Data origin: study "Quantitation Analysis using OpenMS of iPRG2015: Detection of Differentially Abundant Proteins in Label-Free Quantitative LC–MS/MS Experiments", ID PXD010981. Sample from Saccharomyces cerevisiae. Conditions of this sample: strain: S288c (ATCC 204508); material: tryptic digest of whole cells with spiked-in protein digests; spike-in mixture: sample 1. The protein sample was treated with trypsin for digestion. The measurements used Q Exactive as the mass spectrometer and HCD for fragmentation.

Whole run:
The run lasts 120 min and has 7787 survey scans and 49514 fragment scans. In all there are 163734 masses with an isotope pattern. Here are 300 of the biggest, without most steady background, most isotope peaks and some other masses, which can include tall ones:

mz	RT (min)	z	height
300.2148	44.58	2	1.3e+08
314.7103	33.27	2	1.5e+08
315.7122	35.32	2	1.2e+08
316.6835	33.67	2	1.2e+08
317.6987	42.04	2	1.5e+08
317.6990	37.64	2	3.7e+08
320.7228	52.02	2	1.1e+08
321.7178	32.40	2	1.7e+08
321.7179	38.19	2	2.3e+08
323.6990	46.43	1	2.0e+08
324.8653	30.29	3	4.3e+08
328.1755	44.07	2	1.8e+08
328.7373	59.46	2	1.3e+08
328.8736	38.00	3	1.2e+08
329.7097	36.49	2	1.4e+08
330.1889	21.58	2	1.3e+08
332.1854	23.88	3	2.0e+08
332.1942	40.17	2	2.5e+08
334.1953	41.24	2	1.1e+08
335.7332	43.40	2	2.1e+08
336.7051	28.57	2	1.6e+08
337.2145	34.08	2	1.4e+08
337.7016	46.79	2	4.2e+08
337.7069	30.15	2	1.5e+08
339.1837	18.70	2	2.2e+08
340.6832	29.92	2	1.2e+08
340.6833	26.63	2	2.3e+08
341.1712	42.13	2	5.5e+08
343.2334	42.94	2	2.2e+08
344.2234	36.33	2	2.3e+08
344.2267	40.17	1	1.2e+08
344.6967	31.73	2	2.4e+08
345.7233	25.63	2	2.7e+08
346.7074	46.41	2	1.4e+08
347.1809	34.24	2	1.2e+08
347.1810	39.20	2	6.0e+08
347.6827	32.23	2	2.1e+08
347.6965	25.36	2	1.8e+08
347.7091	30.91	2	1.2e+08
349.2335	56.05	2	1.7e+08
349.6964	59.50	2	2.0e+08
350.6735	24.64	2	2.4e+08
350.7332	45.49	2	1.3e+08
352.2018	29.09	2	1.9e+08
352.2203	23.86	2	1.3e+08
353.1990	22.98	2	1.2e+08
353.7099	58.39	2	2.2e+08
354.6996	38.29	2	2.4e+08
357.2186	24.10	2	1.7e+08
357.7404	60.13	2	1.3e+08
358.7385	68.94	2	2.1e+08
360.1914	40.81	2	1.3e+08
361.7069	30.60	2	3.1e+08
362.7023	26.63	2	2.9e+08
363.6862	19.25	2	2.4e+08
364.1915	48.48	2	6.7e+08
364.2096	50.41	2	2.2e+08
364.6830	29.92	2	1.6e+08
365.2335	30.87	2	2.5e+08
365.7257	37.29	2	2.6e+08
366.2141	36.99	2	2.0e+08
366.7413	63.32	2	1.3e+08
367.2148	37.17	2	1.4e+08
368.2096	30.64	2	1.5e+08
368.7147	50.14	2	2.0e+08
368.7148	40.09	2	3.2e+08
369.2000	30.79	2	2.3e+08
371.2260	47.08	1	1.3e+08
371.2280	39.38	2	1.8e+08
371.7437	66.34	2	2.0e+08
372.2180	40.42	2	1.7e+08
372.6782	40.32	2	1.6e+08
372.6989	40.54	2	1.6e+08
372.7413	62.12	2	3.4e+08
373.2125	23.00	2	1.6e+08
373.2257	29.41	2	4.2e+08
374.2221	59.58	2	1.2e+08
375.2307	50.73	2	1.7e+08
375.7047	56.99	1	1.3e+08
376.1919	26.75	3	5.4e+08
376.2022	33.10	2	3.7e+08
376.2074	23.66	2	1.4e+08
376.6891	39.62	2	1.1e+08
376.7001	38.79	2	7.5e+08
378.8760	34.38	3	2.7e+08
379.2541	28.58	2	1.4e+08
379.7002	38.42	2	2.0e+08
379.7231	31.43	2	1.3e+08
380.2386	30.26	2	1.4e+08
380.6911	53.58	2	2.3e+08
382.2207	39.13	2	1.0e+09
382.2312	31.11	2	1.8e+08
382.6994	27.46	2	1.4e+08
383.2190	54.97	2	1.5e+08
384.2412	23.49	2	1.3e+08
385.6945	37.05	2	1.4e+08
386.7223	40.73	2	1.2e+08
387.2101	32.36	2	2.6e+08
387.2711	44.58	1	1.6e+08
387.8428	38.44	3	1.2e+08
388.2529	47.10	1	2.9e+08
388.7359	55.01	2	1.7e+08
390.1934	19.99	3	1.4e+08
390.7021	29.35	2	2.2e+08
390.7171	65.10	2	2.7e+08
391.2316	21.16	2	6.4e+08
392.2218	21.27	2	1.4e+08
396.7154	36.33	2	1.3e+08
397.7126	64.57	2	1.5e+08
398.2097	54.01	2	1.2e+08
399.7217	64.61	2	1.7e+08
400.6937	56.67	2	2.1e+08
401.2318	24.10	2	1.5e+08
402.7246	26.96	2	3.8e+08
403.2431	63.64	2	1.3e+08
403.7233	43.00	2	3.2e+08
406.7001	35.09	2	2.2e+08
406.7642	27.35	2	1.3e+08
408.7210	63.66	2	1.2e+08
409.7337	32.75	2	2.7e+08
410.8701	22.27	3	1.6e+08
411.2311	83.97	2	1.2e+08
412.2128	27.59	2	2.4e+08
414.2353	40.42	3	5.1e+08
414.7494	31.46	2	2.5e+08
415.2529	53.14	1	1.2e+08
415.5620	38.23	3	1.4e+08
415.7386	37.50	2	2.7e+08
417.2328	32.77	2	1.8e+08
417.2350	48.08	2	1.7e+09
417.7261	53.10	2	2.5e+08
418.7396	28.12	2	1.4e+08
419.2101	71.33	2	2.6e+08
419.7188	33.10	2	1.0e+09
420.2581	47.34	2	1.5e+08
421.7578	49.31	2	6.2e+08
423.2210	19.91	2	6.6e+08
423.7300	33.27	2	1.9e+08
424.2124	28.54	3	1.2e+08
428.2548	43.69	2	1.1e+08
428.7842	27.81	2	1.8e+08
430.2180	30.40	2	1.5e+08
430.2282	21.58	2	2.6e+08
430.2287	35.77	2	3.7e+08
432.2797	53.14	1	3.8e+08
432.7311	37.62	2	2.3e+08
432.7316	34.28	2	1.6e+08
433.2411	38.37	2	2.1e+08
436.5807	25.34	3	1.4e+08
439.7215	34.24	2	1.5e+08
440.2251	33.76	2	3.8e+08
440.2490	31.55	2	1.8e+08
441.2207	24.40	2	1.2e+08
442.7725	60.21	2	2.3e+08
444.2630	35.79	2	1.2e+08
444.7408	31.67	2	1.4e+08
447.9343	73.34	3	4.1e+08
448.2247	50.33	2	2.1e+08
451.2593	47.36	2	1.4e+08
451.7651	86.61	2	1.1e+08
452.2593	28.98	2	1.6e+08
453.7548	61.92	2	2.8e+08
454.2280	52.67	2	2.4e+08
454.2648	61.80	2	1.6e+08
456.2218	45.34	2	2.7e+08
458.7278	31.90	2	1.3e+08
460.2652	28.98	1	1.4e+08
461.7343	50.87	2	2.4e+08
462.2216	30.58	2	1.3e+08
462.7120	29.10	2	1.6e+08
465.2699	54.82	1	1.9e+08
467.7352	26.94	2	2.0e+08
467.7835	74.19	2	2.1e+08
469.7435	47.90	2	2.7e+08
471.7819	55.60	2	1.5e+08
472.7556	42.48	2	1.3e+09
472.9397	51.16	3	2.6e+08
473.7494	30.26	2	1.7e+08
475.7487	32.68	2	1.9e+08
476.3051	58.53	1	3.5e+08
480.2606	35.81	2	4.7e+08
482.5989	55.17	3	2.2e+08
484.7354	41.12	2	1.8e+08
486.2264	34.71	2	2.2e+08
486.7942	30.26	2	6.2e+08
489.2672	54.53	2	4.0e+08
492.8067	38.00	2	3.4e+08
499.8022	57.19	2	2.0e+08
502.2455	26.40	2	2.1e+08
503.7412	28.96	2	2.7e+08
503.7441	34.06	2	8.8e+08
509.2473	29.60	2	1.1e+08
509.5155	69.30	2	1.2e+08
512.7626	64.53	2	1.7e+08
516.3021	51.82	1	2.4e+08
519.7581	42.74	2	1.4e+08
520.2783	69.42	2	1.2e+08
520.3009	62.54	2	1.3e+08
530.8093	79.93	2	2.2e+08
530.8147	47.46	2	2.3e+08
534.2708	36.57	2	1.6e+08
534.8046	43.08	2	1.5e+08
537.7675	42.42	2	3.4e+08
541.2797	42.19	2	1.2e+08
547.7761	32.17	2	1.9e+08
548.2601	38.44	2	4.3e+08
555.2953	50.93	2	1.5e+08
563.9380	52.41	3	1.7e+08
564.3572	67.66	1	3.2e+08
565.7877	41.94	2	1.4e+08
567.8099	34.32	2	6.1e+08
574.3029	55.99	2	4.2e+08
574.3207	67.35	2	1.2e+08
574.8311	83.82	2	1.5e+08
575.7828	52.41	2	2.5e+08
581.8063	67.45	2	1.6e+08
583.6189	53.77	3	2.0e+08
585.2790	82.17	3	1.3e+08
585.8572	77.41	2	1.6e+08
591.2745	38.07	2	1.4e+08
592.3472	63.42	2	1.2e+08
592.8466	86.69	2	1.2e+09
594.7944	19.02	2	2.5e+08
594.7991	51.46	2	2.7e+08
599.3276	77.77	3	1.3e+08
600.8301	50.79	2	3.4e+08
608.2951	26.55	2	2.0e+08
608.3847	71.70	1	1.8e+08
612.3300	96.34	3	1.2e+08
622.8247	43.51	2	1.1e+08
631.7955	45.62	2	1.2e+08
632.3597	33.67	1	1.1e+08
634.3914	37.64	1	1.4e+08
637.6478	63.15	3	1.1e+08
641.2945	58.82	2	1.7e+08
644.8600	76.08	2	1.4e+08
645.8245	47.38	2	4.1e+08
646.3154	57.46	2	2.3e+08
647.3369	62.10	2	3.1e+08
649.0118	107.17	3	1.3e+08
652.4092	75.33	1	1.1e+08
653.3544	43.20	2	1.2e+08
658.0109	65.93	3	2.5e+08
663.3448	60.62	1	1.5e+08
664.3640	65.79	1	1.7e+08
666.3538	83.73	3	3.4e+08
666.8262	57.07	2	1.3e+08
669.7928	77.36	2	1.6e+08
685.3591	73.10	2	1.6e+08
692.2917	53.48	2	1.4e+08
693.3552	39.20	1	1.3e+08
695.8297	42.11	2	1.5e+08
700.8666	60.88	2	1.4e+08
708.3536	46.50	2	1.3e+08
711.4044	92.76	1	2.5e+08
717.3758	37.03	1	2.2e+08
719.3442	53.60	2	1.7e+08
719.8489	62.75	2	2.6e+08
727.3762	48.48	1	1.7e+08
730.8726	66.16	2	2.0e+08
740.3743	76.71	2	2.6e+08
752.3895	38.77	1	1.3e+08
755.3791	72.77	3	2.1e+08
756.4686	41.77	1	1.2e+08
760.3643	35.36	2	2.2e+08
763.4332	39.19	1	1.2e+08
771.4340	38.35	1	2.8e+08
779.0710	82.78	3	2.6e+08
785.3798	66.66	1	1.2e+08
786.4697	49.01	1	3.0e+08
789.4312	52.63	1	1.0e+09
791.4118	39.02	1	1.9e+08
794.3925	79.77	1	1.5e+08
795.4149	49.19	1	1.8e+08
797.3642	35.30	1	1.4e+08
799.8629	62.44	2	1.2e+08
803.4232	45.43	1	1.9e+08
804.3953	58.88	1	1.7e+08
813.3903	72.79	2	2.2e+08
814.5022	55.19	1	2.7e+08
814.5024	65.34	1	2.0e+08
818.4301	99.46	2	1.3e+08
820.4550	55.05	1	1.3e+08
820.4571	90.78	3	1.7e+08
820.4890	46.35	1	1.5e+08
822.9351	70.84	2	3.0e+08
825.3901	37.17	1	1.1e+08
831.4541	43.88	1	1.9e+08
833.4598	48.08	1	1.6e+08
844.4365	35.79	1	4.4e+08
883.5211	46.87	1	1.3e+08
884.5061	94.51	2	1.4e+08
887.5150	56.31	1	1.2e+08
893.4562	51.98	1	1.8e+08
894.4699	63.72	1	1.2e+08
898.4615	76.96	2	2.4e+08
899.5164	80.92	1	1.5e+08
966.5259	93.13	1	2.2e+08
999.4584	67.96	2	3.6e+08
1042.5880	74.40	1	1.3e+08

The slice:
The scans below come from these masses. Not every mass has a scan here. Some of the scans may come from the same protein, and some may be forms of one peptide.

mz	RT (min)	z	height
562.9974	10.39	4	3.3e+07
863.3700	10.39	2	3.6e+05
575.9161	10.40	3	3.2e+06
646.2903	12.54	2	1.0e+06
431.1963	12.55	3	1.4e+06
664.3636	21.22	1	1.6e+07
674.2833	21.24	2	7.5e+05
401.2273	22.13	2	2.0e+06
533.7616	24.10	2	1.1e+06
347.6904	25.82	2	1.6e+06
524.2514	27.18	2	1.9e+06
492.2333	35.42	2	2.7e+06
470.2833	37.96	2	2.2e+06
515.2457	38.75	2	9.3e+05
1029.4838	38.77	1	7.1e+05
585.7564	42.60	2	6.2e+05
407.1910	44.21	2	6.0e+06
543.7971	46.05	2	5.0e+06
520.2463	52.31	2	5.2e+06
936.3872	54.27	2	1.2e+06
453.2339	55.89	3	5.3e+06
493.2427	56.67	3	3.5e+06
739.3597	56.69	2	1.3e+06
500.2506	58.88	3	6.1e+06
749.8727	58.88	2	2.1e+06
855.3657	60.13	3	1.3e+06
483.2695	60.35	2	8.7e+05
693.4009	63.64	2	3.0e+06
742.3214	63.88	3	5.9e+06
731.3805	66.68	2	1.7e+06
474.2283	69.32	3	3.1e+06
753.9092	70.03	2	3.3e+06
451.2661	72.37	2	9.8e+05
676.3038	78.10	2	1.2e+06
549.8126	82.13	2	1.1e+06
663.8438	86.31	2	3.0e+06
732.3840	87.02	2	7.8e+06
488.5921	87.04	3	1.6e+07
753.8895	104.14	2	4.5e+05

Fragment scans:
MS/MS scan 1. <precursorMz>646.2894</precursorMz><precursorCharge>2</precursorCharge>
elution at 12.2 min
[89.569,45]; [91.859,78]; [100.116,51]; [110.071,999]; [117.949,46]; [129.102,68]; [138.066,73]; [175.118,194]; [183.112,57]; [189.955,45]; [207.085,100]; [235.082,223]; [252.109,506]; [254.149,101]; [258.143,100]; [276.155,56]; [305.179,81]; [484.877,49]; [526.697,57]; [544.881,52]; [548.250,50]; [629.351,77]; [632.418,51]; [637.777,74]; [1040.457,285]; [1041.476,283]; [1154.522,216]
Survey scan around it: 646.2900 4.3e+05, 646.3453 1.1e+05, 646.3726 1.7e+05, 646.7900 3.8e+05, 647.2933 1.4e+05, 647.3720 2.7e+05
Ranking:
  HNSSNNYTQAR	fairly high, 90%
Peaks accounted for:
m/z 110.071: immonium H
m/z 175.118: y1
m/z 235.082: b2-NH3
m/z 252.109: b2
m/z 637.777: prec-NH3++
m/z 1040.457: y9
m/z 1154.522: y10

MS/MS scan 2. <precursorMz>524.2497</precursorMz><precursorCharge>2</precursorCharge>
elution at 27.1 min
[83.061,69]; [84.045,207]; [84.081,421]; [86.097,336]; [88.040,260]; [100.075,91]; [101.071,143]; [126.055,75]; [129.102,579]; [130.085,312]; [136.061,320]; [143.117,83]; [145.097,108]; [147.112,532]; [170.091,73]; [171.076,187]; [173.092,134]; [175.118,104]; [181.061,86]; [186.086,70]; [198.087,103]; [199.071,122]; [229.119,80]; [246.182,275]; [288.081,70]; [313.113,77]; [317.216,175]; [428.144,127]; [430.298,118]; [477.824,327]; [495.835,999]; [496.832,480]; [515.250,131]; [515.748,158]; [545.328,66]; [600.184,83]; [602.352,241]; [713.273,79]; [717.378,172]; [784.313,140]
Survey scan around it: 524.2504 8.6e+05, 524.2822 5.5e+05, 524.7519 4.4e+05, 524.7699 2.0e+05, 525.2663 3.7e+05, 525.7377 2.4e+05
Ranking:
  QSDN[Deamidated]GDLAVK	high, 99%
Peaks accounted for:
m/z 84.045: immonium Q-NH3
m/z 84.081: immonium K-NH3
m/z 86.097: immonium L/I
m/z 88.040: immonium D
m/z 101.071: a1
m/z 129.102: y1-H2O
m/z 130.085: y1-NH3
m/z 147.112: y1
m/z 198.087: b2-H2O
m/z 199.071: b2-NH3
m/z 246.182: y2
m/z 288.081: int(DN[Deamidated]G)
m/z 313.113: b3-H2O
m/z 317.216: y3
m/z 428.144: b4-H2O
m/z 430.298: y4
m/z 515.250: prec-H2O++
m/z 515.748: prec-H2O++ isotope
m/z 545.328: y5
m/z 600.184: b6-H2O
m/z 602.352: y6
m/z 713.273: b7-H2O
m/z 717.378: y7
m/z 784.313: b8-H2O

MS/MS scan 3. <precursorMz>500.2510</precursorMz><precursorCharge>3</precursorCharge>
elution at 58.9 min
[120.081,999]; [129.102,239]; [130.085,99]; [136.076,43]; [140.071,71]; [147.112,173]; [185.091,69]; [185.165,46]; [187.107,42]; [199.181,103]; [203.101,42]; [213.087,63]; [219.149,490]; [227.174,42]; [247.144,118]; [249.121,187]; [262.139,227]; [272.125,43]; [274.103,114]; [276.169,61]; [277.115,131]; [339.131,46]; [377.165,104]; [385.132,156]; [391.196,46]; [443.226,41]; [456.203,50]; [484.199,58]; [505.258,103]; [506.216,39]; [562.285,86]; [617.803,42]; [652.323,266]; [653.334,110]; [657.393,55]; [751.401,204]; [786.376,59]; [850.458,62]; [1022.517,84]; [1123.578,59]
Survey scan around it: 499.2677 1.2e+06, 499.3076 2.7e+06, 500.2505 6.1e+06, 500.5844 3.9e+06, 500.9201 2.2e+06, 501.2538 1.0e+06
Ranking:
  VFETGDVVFKDDK	high, 99%
Peaks accounted for:
m/z 120.081: immonium F
m/z 129.102: y1-H2O
m/z 130.085: y1-NH3
m/z 147.112: y1
m/z 219.149: a2
m/z 247.144: b2
m/z 249.121: int(FE-CO)
m/z 262.139: y2
m/z 272.125: int(GDV)
m/z 274.103: int(TGD)
m/z 276.169: int(FK)
m/z 277.115: int(FE)
m/z 377.165: y3
m/z 391.196: int(FKD)
m/z 505.258: y4
m/z 562.285: y10++
m/z 617.803: y11-H2O++
m/z 652.323: y5
m/z 751.401: y6
m/z 850.458: y7
m/z 1022.517: y9
m/z 1123.578: y10

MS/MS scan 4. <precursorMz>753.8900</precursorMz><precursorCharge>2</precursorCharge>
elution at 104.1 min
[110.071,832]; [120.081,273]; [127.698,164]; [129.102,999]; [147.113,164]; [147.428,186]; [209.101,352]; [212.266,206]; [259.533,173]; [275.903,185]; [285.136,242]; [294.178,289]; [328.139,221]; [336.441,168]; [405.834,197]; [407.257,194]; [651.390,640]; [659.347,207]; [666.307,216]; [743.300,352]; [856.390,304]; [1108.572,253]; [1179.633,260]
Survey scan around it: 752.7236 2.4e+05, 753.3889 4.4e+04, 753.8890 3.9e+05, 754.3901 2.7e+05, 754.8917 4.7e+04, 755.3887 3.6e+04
Ranking:
  [Carbamyl]-FHATNELPFLFK	very low, 35%
Peaks accounted for:
m/z 110.071: immonium H
m/z 120.081: immonium F
m/z 129.102: y1-H2O
m/z 147.113: y1
m/z 209.101: int(HA)
m/z 294.178: y2
m/z 328.139: b2
m/z 407.257: y3
m/z 651.390: y5
m/z 743.300: b6
m/z 856.390: b7
m/z 1179.633: y10

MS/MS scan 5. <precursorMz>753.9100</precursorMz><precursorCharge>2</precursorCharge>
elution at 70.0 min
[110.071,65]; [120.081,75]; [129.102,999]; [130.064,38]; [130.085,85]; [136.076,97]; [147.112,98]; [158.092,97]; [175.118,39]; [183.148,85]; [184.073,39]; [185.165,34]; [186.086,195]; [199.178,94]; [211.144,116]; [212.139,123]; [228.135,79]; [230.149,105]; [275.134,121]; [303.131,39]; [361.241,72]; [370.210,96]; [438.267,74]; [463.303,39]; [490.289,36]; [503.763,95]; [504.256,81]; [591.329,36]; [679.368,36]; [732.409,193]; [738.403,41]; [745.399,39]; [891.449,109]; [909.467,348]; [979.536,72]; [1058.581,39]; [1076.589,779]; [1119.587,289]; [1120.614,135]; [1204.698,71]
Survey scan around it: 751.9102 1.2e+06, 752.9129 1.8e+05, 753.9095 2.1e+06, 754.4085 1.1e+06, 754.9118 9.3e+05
Ranking: no reliable match

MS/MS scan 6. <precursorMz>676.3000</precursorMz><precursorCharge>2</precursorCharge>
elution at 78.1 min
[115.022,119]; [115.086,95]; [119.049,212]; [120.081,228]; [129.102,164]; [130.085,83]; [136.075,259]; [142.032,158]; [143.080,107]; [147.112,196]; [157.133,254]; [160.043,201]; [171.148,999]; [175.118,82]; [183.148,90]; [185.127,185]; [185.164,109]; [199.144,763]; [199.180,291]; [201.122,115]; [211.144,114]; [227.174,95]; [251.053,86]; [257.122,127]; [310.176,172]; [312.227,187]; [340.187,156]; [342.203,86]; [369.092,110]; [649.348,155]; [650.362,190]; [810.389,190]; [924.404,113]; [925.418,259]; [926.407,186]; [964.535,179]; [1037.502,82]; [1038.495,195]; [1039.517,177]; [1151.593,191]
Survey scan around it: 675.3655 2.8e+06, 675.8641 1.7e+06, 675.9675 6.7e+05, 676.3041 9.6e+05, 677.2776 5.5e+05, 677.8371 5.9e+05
Ranking: unassigned

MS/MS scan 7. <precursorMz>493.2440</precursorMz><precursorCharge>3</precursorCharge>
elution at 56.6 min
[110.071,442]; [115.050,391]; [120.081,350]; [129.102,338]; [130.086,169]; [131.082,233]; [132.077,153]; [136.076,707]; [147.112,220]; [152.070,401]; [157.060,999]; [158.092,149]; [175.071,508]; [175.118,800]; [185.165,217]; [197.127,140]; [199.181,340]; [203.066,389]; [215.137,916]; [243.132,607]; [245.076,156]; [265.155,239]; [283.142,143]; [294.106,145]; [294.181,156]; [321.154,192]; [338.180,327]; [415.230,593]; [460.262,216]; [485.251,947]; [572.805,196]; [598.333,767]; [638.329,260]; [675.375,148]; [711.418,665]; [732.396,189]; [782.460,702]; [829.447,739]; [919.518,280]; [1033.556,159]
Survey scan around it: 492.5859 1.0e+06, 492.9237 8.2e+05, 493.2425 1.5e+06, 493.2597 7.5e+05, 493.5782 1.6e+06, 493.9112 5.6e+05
Ranking:
  SDNQNHALIFYR	high, 99%
Peaks accounted for:
m/z 110.071: immonium H
m/z 120.081: immonium F
m/z 136.076: immonium Y
m/z 158.092: y1-NH3
m/z 175.071: a2
m/z 175.118: y1
m/z 203.066: b2
m/z 243.132: y3++
m/z 321.154: y2-NH3
m/z 338.180: y2
m/z 460.262: y7++
m/z 485.251: y3
m/z 572.805: y9-NH3++
m/z 598.333: y4
m/z 638.329: y10++
m/z 711.418: y5
m/z 782.460: y6
m/z 919.518: y7
m/z 1033.556: y8

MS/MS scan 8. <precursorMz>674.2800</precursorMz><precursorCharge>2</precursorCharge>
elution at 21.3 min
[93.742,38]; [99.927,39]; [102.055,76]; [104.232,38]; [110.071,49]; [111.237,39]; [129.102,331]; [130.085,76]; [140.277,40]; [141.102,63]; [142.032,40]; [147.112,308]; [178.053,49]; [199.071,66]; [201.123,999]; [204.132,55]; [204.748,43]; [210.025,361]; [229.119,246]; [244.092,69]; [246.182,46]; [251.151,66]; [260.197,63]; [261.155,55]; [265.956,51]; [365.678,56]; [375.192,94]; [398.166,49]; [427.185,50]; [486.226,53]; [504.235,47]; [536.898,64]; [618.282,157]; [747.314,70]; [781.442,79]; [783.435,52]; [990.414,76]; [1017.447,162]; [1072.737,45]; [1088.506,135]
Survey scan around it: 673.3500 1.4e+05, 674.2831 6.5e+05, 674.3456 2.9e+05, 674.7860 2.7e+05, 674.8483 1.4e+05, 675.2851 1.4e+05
Ranking:
  DLENEENENNK	fairly high, 90%
Peaks accounted for:
m/z 102.055: immonium E
m/z 129.102: y1-H2O
m/z 130.085: y1-NH3
m/z 147.112: y1
m/z 201.123: a2
m/z 229.119: b2
m/z 244.092: int(EN)
m/z 261.155: y2
m/z 375.192: y3
m/z 486.226: y4-H2O
m/z 504.235: y4
m/z 618.282: y5
m/z 747.314: y6
m/z 990.414: y8

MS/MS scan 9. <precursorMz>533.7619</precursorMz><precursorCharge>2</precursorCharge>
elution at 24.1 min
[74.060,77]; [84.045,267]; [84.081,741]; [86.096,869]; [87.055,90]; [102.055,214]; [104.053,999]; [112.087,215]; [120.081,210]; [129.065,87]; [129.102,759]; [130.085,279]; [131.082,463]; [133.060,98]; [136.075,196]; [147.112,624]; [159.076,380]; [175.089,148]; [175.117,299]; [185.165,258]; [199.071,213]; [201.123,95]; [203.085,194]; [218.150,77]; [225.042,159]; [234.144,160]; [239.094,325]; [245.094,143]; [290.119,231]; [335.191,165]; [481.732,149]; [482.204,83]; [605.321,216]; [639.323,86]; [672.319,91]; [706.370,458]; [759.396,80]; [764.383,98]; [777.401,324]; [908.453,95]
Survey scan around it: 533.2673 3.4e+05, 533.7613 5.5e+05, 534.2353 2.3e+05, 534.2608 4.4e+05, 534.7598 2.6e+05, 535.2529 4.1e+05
Ranking:
  SAMATGNVTSK	high, 99%
Peaks accounted for:
m/z 74.060: immonium T
m/z 84.081: immonium K-NH3
m/z 87.055: immonium N
m/z 104.053: immonium M
m/z 129.102: y1-H2O
m/z 130.085: y1-NH3
m/z 131.082: a2
m/z 147.112: y1
m/z 159.076: b2
m/z 175.089: int(AM-CO)
m/z 201.123: int(VT)
m/z 203.085: int(AM)
m/z 234.144: y2
m/z 290.119: b3
m/z 335.191: y3
m/z 481.732: y10-NH3++
m/z 605.321: y6
m/z 706.370: y7
m/z 759.396: y8-H2O
m/z 777.401: y8
m/z 908.453: y9

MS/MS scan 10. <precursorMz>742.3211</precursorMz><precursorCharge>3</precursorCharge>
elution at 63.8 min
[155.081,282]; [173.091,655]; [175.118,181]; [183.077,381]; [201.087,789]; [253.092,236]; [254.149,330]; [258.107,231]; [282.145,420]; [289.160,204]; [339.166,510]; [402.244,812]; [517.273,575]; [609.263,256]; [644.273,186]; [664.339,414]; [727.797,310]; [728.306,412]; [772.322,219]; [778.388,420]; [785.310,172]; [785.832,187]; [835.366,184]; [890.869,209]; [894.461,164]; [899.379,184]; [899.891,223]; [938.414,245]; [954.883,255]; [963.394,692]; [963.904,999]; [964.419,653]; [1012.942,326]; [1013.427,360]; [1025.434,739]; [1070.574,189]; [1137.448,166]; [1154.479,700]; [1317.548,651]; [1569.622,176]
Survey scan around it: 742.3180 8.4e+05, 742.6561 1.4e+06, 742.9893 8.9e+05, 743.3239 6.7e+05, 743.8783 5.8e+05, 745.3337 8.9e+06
Ranking:
  EAVGAEVDHYESC[Carbamidomethyl]NFDINR	high, 99%
Peaks accounted for:
m/z 173.091: a2
m/z 175.118: y1
m/z 183.077: b2-H2O
m/z 201.087: b2
m/z 253.092: int(DH)
m/z 258.107: int(GAE)
m/z 282.145: b3-H2O
m/z 289.160: y2
m/z 339.166: b4-H2O
m/z 402.244: y3
m/z 517.273: y4
m/z 644.273: b12++
m/z 664.339: y5
m/z 727.797: y11++
m/z 772.322: b14-H2O++
m/z 778.388: y6
m/z 785.310: y12++
m/z 890.869: y14-NH3++
m/z 899.379: y14++
m/z 938.414: y7
m/z 954.883: y16-NH3++
m/z 963.394: y16++
m/z 963.904: y16++ isotope
m/z 1012.942: y17++
m/z 1025.434: y8
m/z 1137.448: y9-NH3
m/z 1154.479: y9
m/z 1317.548: y10
m/z 1569.622: y12

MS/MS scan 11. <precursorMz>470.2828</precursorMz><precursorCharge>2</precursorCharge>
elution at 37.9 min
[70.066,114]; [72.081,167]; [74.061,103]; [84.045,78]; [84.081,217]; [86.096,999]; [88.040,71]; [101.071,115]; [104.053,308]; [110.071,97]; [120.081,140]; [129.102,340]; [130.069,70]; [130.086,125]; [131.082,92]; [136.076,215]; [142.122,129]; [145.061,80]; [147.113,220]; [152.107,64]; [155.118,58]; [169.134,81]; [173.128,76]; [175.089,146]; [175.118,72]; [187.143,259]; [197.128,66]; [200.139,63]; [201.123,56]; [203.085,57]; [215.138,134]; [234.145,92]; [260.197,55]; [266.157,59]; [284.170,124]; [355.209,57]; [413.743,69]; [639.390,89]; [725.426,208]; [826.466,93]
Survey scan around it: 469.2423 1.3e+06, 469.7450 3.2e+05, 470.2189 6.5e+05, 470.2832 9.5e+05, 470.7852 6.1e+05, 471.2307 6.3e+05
Ranking:
  LTGSLLAHK	high, 99%
Peaks accounted for:
m/z 74.061: immonium T
m/z 84.081: immonium K-NH3
m/z 86.096: immonium L/I
m/z 110.071: immonium H
m/z 129.102: y1-H2O
m/z 130.086: y1-NH3
m/z 145.061: int(GS)
m/z 147.113: y1
m/z 173.128: int(SL-CO)
m/z 187.143: a2
m/z 197.128: b2-H2O
m/z 201.123: int(SL)
m/z 215.138: b2
m/z 266.157: y2-H2O
m/z 284.170: y2
m/z 355.209: y3
m/z 413.743: y8++
m/z 725.426: y7
m/z 826.466: y8

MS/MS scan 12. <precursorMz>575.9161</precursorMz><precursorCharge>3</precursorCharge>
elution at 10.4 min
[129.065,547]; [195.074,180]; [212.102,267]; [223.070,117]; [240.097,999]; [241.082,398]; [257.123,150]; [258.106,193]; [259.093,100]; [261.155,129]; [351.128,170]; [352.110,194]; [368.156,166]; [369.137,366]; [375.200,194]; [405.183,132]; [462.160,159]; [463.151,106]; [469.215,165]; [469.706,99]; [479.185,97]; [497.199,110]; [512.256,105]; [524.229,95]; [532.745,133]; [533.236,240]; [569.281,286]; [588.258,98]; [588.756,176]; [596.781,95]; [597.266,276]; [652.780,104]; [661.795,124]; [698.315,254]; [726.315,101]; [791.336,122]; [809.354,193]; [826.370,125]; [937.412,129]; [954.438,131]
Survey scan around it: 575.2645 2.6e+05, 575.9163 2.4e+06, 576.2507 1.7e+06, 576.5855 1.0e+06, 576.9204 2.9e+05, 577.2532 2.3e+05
Ranking:
  EQEEQQQQEGHNNK	high, 99%
Peaks accounted for:
m/z 240.097: b2-H2O
m/z 241.082: b2-NH3
m/z 257.123: int(QQ)
m/z 258.106: b2
m/z 259.093: int(EE)
m/z 261.155: y2
m/z 369.137: b3-H2O
m/z 375.200: y3
m/z 405.183: y7-NH3++
m/z 469.215: y8-NH3++
m/z 512.256: y4
m/z 532.745: y9-H2O++
m/z 533.236: y9-NH3++
m/z 569.281: y5
m/z 596.781: y10-H2O++
m/z 597.266: y10-NH3++
m/z 661.795: y11-NH3++
m/z 698.315: y6
m/z 726.315: y12-NH3++
m/z 809.354: y7-NH3
m/z 826.370: y7
m/z 937.412: y8-NH3
m/z 954.438: y8

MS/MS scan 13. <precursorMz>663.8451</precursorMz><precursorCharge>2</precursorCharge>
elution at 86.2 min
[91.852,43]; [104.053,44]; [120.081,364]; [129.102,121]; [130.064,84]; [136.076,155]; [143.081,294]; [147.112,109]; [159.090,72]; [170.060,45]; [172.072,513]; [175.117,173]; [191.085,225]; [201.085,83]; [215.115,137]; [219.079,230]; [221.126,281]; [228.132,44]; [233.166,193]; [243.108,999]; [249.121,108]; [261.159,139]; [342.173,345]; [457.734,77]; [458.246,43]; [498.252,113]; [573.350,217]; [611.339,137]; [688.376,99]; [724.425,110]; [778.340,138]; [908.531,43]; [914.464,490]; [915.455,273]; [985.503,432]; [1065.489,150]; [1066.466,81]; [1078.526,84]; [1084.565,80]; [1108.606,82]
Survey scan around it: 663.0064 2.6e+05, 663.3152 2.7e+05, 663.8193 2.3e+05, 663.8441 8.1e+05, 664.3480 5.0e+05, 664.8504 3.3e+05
Ranking:
  SMAEALLLYTSK	fairly high, 90%
Peaks accounted for:
m/z 104.053: immonium M
m/z 129.102: y1-H2O
m/z 136.076: immonium Y
m/z 147.112: y1
m/z 191.085: a2
m/z 219.079: b2
m/z 498.252: y4
m/z 611.339: y5
m/z 724.425: y6
m/z 908.531: y8
m/z 1108.606: y10

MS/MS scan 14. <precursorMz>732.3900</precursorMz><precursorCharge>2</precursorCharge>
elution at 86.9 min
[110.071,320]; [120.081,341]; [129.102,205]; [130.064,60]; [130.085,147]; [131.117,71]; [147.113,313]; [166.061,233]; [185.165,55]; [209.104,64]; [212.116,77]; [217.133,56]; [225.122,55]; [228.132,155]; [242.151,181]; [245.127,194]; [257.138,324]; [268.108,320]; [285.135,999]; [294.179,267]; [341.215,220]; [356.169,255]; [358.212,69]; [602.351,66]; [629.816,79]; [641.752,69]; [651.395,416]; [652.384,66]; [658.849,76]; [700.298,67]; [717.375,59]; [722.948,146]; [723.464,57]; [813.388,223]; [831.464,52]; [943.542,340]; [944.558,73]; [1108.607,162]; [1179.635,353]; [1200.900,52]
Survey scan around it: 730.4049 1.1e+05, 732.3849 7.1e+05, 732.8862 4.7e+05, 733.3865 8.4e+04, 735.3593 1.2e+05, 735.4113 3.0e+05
Ranking:
  FHATNELPFLFK	fairly high, 90%
Peaks accounted for:
m/z 110.071: immonium H
m/z 120.081: immonium F
m/z 129.102: y1-H2O
m/z 130.085: y1-NH3
m/z 147.113: y1
m/z 209.104: int(HA)
m/z 217.133: int(PF-CO)
m/z 245.127: int(PF)
m/z 257.138: a2
m/z 285.135: b2
m/z 294.179: y2
m/z 356.169: b3
m/z 358.212: int(LPF)
m/z 651.395: y5
m/z 658.849: y11++
m/z 700.298: b6
m/z 813.388: b7
m/z 1108.607: y9
m/z 1179.635: y10

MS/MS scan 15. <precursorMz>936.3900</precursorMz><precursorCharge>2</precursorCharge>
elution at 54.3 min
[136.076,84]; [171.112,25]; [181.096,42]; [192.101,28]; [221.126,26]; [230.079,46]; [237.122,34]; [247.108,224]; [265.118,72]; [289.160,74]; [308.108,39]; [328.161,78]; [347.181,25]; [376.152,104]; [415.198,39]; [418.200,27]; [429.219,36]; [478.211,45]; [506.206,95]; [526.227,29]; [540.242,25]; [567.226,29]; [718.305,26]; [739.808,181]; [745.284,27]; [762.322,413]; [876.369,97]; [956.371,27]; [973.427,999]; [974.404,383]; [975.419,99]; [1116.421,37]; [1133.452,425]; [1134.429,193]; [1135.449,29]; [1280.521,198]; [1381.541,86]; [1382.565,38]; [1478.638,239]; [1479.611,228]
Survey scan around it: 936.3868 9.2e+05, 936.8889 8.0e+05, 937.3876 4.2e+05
Ranking:
  YTEPTFC[Carbamidomethyl]PNPSC[Carbamidomethyl]ENR	high, 99%
Peaks accounted for:
m/z 136.076: immonium Y
m/z 237.122: a2
m/z 247.108: b2-H2O
m/z 265.118: b2
m/z 289.160: y2
m/z 308.108: int(FC[Carbamidomethyl])
m/z 376.152: b3-H2O
m/z 418.200: y3
m/z 478.211: y8-H2O++
m/z 506.206: int(PTFC[Carbamidomethyl])
m/z 567.226: y9++
m/z 739.808: y12++
m/z 745.284: y6-NH3
m/z 762.322: y6
m/z 876.369: y7
m/z 956.371: y8-NH3
m/z 973.427: y8
m/z 1116.421: y9-NH3
m/z 1133.452: y9
m/z 1280.521: y10
m/z 1381.541: y11
m/z 1478.638: y12

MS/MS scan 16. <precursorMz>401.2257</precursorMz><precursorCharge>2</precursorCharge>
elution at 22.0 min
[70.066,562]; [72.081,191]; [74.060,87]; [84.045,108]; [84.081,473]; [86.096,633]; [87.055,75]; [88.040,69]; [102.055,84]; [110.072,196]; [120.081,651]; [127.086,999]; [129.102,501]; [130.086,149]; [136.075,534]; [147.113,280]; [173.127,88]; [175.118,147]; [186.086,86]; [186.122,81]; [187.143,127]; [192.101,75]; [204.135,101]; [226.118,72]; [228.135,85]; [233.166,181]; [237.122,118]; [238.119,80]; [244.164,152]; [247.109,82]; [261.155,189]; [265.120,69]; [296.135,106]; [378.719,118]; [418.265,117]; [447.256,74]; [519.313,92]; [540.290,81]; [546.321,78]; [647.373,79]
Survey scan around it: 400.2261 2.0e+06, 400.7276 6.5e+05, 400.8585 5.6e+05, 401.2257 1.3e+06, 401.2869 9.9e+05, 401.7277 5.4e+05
Ranking:
  [Carbamidomethyl]-PTVSVNK	medium, 75%
Peaks accounted for:
m/z 70.066: immonium P
m/z 72.081: immonium V
m/z 74.060: immonium T
m/z 84.081: immonium K-NH3
m/z 87.055: immonium N
m/z 127.086: a1
m/z 129.102: y1-H2O
m/z 130.086: y1-NH3
m/z 147.113: y1
m/z 228.135: a2
m/z 238.119: b2-H2O
m/z 261.155: y2
m/z 447.256: y4
m/z 546.321: y5
m/z 647.373: y6

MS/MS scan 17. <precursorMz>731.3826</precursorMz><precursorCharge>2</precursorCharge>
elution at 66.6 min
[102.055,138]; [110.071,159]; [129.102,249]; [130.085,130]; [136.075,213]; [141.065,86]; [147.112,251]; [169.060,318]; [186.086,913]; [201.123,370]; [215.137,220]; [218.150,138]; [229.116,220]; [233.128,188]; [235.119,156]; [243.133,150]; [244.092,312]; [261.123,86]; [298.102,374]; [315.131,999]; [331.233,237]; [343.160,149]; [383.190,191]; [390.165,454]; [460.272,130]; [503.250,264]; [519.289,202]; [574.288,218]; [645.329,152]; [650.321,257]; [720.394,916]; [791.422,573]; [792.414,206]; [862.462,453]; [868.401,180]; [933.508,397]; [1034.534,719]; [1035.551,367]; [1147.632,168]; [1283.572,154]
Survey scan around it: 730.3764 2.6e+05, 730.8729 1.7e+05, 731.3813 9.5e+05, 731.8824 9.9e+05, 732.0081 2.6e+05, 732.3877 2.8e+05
Ranking:
  ANELTAAAPYELAK	high, 99%
Peaks accounted for:
m/z 102.055: immonium E
m/z 129.102: y1-H2O
m/z 130.085: y1-NH3
m/z 136.075: immonium Y
m/z 147.112: y1
m/z 169.060: b2-NH3
m/z 186.086: b2
m/z 201.123: y2-NH3
m/z 215.137: int(LT)
m/z 218.150: y2
m/z 233.128: int(PY-CO)
m/z 243.133: int(EL)
m/z 244.092: int(NE)
m/z 261.123: int(PY)
m/z 298.102: b3-NH3
m/z 315.131: b3
m/z 331.233: y3
m/z 390.165: int(PYE)
m/z 460.272: y4
m/z 503.250: int(PYEL)
m/z 574.288: int(PYELA)
m/z 720.394: y6
m/z 791.422: y7
m/z 862.462: y8
m/z 933.508: y9
m/z 1034.534: y10
m/z 1147.632: y11

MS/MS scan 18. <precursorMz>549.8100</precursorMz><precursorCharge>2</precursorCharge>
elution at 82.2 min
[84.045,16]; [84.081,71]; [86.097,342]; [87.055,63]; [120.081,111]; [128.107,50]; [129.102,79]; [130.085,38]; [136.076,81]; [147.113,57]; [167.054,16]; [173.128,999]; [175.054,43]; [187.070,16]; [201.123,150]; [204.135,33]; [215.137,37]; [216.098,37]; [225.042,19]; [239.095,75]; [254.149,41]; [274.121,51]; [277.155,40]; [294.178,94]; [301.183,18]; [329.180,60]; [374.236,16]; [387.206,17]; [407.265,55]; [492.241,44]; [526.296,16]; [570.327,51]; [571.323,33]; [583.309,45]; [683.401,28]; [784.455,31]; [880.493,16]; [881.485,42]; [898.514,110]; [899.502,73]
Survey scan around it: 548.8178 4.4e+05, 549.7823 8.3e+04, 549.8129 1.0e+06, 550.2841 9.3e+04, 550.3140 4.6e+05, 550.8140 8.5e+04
Ranking:
  SINTLYLFK	high, 99%
Peaks accounted for:
m/z 84.081: immonium K-NH3
m/z 86.097: immonium L/I
m/z 87.055: immonium N
m/z 120.081: immonium F
m/z 129.102: y1-H2O
m/z 130.085: y1-NH3
m/z 136.076: immonium Y
m/z 147.113: y1
m/z 173.128: a2
m/z 201.123: b2
m/z 215.137: int(TL)
m/z 216.098: int(NT)
m/z 277.155: y2-NH3
m/z 294.178: y2
m/z 329.180: int(INT)
m/z 407.265: y3
m/z 492.241: int(NTLY)
m/z 570.327: y4
m/z 683.401: y5
m/z 784.455: y6
m/z 880.493: y7-H2O
m/z 881.485: y7-NH3
m/z 898.514: y7

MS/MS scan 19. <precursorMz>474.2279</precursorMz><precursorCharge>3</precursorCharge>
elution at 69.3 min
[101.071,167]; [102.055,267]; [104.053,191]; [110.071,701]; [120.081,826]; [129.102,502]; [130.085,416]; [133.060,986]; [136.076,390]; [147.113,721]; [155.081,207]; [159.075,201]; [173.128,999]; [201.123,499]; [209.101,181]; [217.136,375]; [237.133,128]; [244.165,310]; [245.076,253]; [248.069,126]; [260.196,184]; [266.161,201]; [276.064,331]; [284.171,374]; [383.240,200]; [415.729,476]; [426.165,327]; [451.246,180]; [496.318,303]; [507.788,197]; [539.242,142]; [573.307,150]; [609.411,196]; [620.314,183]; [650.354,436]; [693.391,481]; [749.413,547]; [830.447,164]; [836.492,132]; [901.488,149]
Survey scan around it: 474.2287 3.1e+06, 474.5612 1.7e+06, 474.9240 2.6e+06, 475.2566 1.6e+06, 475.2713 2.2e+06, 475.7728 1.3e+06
Ranking:
  DC[Carbamidomethyl]MIAHGAASFLK	high, 99%
Peaks accounted for:
m/z 104.053: immonium M
m/z 110.071: immonium H
m/z 120.081: immonium F
m/z 129.102: y1-H2O
m/z 130.085: y1-NH3
m/z 147.113: y1
m/z 248.069: a2
m/z 260.196: y2
m/z 276.064: b2
m/z 415.729: y8++
m/z 451.246: y9++
m/z 507.788: y10++
m/z 573.307: y11++
m/z 693.391: y7
m/z 830.447: y8
m/z 901.488: y9

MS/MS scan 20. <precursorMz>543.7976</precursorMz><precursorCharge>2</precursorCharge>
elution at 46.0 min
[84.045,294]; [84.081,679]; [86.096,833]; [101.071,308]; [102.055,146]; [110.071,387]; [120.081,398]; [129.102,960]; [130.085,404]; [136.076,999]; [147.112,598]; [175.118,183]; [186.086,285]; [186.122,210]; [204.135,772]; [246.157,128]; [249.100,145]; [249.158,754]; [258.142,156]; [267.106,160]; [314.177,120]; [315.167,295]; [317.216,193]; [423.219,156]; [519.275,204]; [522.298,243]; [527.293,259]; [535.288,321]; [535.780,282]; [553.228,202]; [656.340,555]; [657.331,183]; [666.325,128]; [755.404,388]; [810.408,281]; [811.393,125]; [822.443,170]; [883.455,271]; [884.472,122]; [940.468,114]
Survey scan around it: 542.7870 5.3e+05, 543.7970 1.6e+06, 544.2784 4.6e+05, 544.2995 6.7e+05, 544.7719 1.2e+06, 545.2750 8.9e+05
Ranking: unidentified

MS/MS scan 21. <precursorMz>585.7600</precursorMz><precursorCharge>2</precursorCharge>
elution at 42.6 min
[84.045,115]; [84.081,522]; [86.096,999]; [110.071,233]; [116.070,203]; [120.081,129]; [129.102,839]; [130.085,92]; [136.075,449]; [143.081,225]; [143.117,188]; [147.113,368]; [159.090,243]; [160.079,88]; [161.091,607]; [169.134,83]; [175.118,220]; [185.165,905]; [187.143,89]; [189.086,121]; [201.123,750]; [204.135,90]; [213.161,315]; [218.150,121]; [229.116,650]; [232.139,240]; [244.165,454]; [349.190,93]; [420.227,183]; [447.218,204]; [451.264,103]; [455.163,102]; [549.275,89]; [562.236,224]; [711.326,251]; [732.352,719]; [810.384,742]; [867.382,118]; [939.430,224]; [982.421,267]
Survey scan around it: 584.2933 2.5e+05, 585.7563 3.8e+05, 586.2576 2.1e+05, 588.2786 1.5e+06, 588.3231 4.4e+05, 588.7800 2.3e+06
Ranking:
  TSDGNFEAMAK	high, 99%
Peaks accounted for:
m/z 84.045: immonium E-H2O
m/z 84.081: immonium K-NH3
m/z 120.081: immonium F
m/z 129.102: y1-H2O
m/z 130.085: y1-NH3
m/z 147.113: y1
m/z 161.091: a2
m/z 189.086: b2
m/z 201.123: y2-NH3
m/z 218.150: y2
m/z 349.190: y3
m/z 420.227: y4
m/z 549.275: y5
m/z 810.384: y7
m/z 982.421: y9

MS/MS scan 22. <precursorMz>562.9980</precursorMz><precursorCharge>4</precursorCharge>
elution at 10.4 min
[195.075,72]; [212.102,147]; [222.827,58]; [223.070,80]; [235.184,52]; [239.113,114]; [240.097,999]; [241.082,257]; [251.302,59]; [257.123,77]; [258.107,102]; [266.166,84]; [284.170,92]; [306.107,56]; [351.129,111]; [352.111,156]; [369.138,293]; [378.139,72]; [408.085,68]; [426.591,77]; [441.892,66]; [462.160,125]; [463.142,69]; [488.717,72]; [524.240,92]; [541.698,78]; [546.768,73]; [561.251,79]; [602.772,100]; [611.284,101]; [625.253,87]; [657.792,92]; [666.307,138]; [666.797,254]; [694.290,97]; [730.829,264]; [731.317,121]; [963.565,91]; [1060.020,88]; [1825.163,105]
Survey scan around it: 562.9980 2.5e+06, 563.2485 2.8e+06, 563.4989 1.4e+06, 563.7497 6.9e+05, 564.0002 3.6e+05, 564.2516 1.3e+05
Ranking:
  EQEEQQQQEGHNNKEEHK	low, 60%
Peaks accounted for:
m/z 240.097: b2-H2O
m/z 241.082: b2-NH3
m/z 257.123: int(QQ)
m/z 258.107: b2
m/z 284.170: y2
m/z 369.138: b3-H2O
m/z 524.240: y4-H2O
m/z 546.768: y9++
m/z 602.772: y10-NH3++
m/z 611.284: y10++
m/z 666.307: y11-H2O++
m/z 666.797: y11-NH3++
m/z 730.829: y12-NH3++

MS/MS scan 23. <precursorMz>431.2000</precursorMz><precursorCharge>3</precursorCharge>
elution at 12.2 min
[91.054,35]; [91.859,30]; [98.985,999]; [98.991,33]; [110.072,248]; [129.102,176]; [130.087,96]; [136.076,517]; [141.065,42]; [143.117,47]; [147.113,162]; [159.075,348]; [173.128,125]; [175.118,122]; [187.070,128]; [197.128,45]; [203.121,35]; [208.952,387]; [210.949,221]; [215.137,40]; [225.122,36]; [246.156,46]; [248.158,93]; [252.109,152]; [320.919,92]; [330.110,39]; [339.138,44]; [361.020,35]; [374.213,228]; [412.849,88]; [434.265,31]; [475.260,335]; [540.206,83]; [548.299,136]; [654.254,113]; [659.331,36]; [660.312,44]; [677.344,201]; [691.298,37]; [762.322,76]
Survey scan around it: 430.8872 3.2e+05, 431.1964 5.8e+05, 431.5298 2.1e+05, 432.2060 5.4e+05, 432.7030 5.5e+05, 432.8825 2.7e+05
Ranking:
  HNSSNNYTQAR	fairly high, 90%
Peaks accounted for:
m/z 110.072: immonium H
m/z 136.076: immonium Y
m/z 175.118: y1
m/z 246.156: y2
m/z 252.109: b2
m/z 339.138: b3
m/z 374.213: y3
m/z 475.260: y4
m/z 540.206: b5
m/z 654.254: b6

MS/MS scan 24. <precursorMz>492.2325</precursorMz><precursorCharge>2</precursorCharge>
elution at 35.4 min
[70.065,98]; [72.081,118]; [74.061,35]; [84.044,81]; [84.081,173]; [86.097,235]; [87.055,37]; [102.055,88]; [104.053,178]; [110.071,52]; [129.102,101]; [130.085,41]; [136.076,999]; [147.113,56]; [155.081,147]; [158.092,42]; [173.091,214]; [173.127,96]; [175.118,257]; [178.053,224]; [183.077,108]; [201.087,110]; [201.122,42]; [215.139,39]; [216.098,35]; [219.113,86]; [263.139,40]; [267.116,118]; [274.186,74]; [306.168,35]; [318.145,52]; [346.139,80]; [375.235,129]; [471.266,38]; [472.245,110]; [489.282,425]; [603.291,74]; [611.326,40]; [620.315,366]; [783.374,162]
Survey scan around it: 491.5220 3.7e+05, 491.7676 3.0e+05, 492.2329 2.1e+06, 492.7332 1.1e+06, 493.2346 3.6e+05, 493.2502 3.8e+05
Ranking:
  EAYMNTVR	high, 99%
Peaks accounted for:
m/z 72.081: immonium V
m/z 74.061: immonium T
m/z 84.044: immonium E-H2O
m/z 87.055: immonium N
m/z 102.055: a1
m/z 104.053: immonium M
m/z 136.076: immonium Y
m/z 158.092: y1-NH3
m/z 173.091: a2
m/z 173.127: int(TV-CO)
m/z 175.118: y1
m/z 183.077: b2-H2O
m/z 201.087: b2
m/z 201.122: int(TV)
m/z 216.098: int(NT)
m/z 274.186: y2
m/z 346.139: b3-H2O
m/z 375.235: y3
m/z 471.266: y4-H2O
m/z 472.245: y4-NH3
m/z 489.282: y4
m/z 603.291: y5-NH3
m/z 620.315: y5
m/z 783.374: y6

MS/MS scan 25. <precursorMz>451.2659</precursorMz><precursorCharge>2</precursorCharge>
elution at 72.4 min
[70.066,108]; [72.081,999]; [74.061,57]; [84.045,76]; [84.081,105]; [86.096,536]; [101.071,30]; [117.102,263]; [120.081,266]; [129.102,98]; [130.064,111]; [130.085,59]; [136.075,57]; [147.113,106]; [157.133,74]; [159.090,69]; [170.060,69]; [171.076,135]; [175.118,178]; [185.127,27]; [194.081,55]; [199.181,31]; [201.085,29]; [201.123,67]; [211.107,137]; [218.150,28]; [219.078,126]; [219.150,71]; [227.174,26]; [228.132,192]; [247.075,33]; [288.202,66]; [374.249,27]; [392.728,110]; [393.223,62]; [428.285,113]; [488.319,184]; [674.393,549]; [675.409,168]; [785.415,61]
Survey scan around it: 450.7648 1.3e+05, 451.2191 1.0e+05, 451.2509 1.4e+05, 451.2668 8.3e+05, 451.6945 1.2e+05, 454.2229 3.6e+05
Ranking:
  VQWSLLR	fairly high, 95%
Peaks accounted for:
m/z 72.081: immonium V
m/z 84.045: immonium Q-NH3
m/z 86.096: immonium L/I
m/z 101.071: immonium Q
m/z 159.090: immonium W
m/z 175.118: y1
m/z 199.181: int(LL-CO)
m/z 201.123: int(SL)
m/z 211.107: b2-NH3
m/z 227.174: int(LL)
m/z 228.132: b2
m/z 288.202: y2
m/z 392.728: y6-H2O++
m/z 393.223: y6-NH3++
m/z 488.319: y4
m/z 674.393: y5
m/z 785.415: y6-NH3

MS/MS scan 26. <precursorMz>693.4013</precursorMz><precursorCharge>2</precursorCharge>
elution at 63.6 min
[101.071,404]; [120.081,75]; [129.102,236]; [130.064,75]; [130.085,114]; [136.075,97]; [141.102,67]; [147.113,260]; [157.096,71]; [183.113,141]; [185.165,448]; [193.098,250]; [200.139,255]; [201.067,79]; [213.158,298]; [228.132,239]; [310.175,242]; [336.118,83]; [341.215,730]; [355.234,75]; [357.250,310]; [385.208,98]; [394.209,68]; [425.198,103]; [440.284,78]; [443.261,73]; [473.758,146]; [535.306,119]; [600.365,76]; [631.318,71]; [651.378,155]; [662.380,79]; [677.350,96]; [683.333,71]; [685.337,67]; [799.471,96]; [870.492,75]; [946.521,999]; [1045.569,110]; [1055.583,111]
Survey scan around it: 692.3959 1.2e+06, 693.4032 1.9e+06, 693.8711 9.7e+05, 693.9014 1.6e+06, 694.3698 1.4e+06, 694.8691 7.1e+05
Ranking:
  LVQVPNSISTTVK	high, 99%
Peaks accounted for:
m/z 101.071: immonium Q
m/z 129.102: y1-H2O
m/z 130.085: y1-NH3
m/z 147.113: y1
m/z 185.165: a2
m/z 200.139: int(VQ-CO)
m/z 213.158: b2
m/z 228.132: int(VQ)
m/z 341.215: b3
m/z 440.284: b4
m/z 473.758: y9++
m/z 535.306: y5
m/z 651.378: b6
m/z 946.521: y9
m/z 1045.569: y10

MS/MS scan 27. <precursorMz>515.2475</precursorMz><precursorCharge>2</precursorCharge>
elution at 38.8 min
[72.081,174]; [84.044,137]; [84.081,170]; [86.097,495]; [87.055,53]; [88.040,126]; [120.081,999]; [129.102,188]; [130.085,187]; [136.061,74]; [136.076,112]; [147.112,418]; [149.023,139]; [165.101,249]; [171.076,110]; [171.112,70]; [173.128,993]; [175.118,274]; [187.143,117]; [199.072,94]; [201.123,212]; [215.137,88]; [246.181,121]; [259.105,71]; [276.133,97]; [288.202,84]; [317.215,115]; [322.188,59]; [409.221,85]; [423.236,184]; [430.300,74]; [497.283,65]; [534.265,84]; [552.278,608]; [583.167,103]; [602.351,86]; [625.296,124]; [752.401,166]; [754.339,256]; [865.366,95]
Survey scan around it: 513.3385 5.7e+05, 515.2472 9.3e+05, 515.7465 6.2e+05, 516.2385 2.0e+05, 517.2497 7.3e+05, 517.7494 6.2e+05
Relative to scan 2, this peptide measures about 18.00 Da lighter. The peaks in common include that scan's y1, y2, y3, y4 and y6.
Ranking:
  [Gln->pyro-Glu]-QSDNGDLAVK	fairly high, 90%
Peaks accounted for:
m/z 72.081: immonium V
m/z 84.044: a1
m/z 84.081: immonium K-NH3
m/z 86.097: immonium L/I
m/z 87.055: immonium N
m/z 88.040: immonium D
m/z 129.102: y1-H2O
m/z 130.085: y1-NH3
m/z 147.112: y1
m/z 171.076: a2
m/z 199.072: b2
m/z 246.181: y2
m/z 317.215: y3
m/z 430.300: y4
m/z 583.167: b6-NH3
m/z 602.351: y6
m/z 865.366: b9-H2O

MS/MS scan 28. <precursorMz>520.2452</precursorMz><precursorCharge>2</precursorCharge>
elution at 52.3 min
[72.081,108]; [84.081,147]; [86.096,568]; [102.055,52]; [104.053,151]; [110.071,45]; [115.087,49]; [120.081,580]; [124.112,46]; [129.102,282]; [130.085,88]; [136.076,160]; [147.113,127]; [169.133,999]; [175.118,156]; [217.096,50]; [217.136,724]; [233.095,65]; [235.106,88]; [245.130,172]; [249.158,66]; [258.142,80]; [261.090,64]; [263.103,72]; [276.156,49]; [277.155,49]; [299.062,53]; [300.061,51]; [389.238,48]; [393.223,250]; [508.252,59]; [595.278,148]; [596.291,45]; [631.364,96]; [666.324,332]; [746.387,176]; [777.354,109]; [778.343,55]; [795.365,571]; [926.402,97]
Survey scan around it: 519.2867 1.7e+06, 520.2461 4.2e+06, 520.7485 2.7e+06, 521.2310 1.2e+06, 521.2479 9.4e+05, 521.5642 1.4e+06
Ranking:
  LMEASDAFR	high, 99%
Peaks accounted for:
m/z 86.096: immonium L/I
m/z 102.055: immonium E
m/z 104.053: immonium M
m/z 120.081: immonium F
m/z 175.118: y1
m/z 217.136: a2
m/z 233.095: int(ME-CO)
m/z 245.130: b2
m/z 261.090: int(ME)
m/z 393.223: y3
m/z 508.252: y4
m/z 595.278: y5
m/z 666.324: y6
m/z 777.354: y7-H2O
m/z 778.343: y7-NH3
m/z 795.365: y7
m/z 926.402: y8

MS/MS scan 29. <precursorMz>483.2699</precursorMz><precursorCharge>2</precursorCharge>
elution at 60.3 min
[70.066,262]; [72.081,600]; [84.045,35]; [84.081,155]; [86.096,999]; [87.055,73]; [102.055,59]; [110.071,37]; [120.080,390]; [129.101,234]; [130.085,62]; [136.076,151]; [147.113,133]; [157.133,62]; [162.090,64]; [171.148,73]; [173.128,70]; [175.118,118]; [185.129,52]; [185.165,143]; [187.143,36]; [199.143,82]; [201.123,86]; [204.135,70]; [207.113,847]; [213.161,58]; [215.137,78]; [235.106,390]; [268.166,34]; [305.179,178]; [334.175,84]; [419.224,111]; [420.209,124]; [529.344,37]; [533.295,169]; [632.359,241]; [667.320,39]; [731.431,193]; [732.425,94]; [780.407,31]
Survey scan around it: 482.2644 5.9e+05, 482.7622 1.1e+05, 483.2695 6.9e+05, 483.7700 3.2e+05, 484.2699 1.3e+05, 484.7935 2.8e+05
Ranking:
  SFVVLDTGK	high, 99%
Peaks accounted for:
m/z 72.081: immonium V
m/z 84.081: immonium K-NH3
m/z 86.096: immonium L/I
m/z 120.080: immonium F
m/z 129.101: y1-H2O
m/z 130.085: y1-NH3
m/z 147.113: y1
m/z 171.148: int(VV-CO)
m/z 185.165: int(VL-CO)
m/z 199.143: int(VV)
m/z 204.135: y2
m/z 207.113: a2
m/z 213.161: int(VL)
m/z 235.106: b2
m/z 305.179: y3
m/z 334.175: b3
m/z 420.209: y4
m/z 533.295: y5
m/z 632.359: y6
m/z 731.431: y7

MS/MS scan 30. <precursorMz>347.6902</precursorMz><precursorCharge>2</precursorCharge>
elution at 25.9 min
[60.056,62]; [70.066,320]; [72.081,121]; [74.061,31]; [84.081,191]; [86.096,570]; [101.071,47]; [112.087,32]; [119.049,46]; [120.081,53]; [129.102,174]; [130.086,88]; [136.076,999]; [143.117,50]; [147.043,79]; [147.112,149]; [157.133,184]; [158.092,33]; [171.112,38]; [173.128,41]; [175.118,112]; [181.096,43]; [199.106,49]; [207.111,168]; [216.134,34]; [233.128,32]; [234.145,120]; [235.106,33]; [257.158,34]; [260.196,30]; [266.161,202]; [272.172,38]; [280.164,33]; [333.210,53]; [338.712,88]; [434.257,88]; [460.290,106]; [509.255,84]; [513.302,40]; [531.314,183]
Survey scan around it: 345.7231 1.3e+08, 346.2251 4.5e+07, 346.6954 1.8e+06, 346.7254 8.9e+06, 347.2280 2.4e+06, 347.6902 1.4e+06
Ranking: unknown

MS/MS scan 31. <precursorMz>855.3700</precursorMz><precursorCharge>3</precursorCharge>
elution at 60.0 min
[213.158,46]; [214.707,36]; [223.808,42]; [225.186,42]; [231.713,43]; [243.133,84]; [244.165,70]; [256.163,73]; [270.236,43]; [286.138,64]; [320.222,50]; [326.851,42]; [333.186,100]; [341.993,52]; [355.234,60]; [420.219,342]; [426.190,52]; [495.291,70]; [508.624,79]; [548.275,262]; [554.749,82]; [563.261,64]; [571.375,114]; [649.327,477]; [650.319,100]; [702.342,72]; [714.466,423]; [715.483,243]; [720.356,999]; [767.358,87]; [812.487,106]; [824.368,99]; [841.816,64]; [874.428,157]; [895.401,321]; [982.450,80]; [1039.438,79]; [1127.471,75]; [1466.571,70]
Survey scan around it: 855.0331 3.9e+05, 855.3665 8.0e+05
Ranking: no reliable match

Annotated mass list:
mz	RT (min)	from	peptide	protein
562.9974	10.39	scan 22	EQEEQQQQEGHNNKEEHK (uncertain)	DEF1, if the peptide is right
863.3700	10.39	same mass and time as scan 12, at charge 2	EQEEQQQQEGHNNK	DEF1
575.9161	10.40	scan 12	EQEEQQQQEGHNNK	DEF1
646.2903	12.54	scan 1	HNSSNNYTQAR	DEF1
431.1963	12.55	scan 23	HNSSNNYTQAR	DEF1
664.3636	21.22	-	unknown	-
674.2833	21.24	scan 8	DLENEENENNK	MCM6
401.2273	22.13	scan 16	[Carbamidomethyl]-PTVSVNK (uncertain)	FRS1, if the peptide is right
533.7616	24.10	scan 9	SAMATGNVTSK	UBP10
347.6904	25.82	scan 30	unknown	-
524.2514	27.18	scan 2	QSDN[Deamidated]GDLAVK	FRS1
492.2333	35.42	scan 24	EAYMNTVR	PPN1
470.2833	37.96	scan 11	LTGSLLAHK	RPC37
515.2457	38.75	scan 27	[Gln->pyro-Glu]-QSDNGDLAVK	FRS1
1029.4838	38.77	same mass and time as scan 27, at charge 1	[Gln->pyro-Glu]-QSDNGDLAVK	FRS1
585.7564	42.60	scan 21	TSDGNFEAMAK	GYP1
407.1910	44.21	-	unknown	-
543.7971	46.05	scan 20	unknown	-
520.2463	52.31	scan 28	LMEASDAFR	RPB2
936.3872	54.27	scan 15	YTEPTFC[Carbamidomethyl]PNPSC[Carbamidomethyl]ENR	MCM6
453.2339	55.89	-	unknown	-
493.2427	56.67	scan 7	SDNQNHALIFYR	FKS1 (or a close relative)
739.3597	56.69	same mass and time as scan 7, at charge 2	SDNQNHALIFYR	FKS1 (or a close relative)
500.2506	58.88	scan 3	VFETGDVVFKDDK	FRS1
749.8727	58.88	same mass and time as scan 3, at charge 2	VFETGDVVFKDDK	FRS1
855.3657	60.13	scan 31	unknown	-
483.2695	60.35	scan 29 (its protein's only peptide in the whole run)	SFVVLDTGK	SKN7 (rests on one peptide)
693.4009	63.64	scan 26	LVQVPNSISTTVK	HEM14
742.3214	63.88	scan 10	EAVGAEVDHYESC[Carbamidomethyl]NFDINR	PRC1
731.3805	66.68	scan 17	ANELTAAAPYELAK	SKT5
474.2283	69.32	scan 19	DC[Carbamidomethyl]MIAHGAASFLK	RPB2
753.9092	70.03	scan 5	unknown	-
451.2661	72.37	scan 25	VQWSLLR	FPK1
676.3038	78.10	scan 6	unknown	-
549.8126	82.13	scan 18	SINTLYLFK	PPN1
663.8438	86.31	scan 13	SMAEALLLYTSK	UBP10
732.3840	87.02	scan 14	FHATNELPFLFK	PMI40
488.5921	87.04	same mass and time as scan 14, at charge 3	FHATNELPFLFK	PMI40
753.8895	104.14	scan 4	[Carbamyl]-FHATNELPFLFK (only a guess)	PMI40, if the peptide is right

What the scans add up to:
- Scans 1, 12 and 23: 2 peptides of RNA polymerase II degradation factor 1 (DEF1, P35732). These scans cover residues 116-126 and 201-214 of its 738 residues. Scan 22 may belong here too.
- Scans 2, 3 and 27: 2 peptides of Phenylalanine--tRNA ligase beta subunit (FRS1, P15624). These scans cover residues 422-431 and 467-479 of its 595 residues. Scan 16 may belong here too.
- Scans 8 and 15: 2 peptides of DNA replication licensing factor MCM6 (MCM6, P53091). These scans cover residues 327-341 and 986-996 of its 1017 residues.
- Scans 9 and 13: 2 peptides of Ubiquitin carboxyl-terminal hydrolase 10 (UBP10, P53874). These scans cover residues 89-100 and 745-755 of its 792 residues.
- Scans 18 and 24: 2 peptides of Endopolyphosphatase (PPN1, Q04119). These scans cover residues 279-287 and 429-436 of its 674 residues.
- Scans 19 and 28: 2 peptides of DNA-directed RNA polymerase II subunit RPB2 (RPB2, P08518). These scans cover residues 1136-1148 and 1151-1159 of its 1224 residues.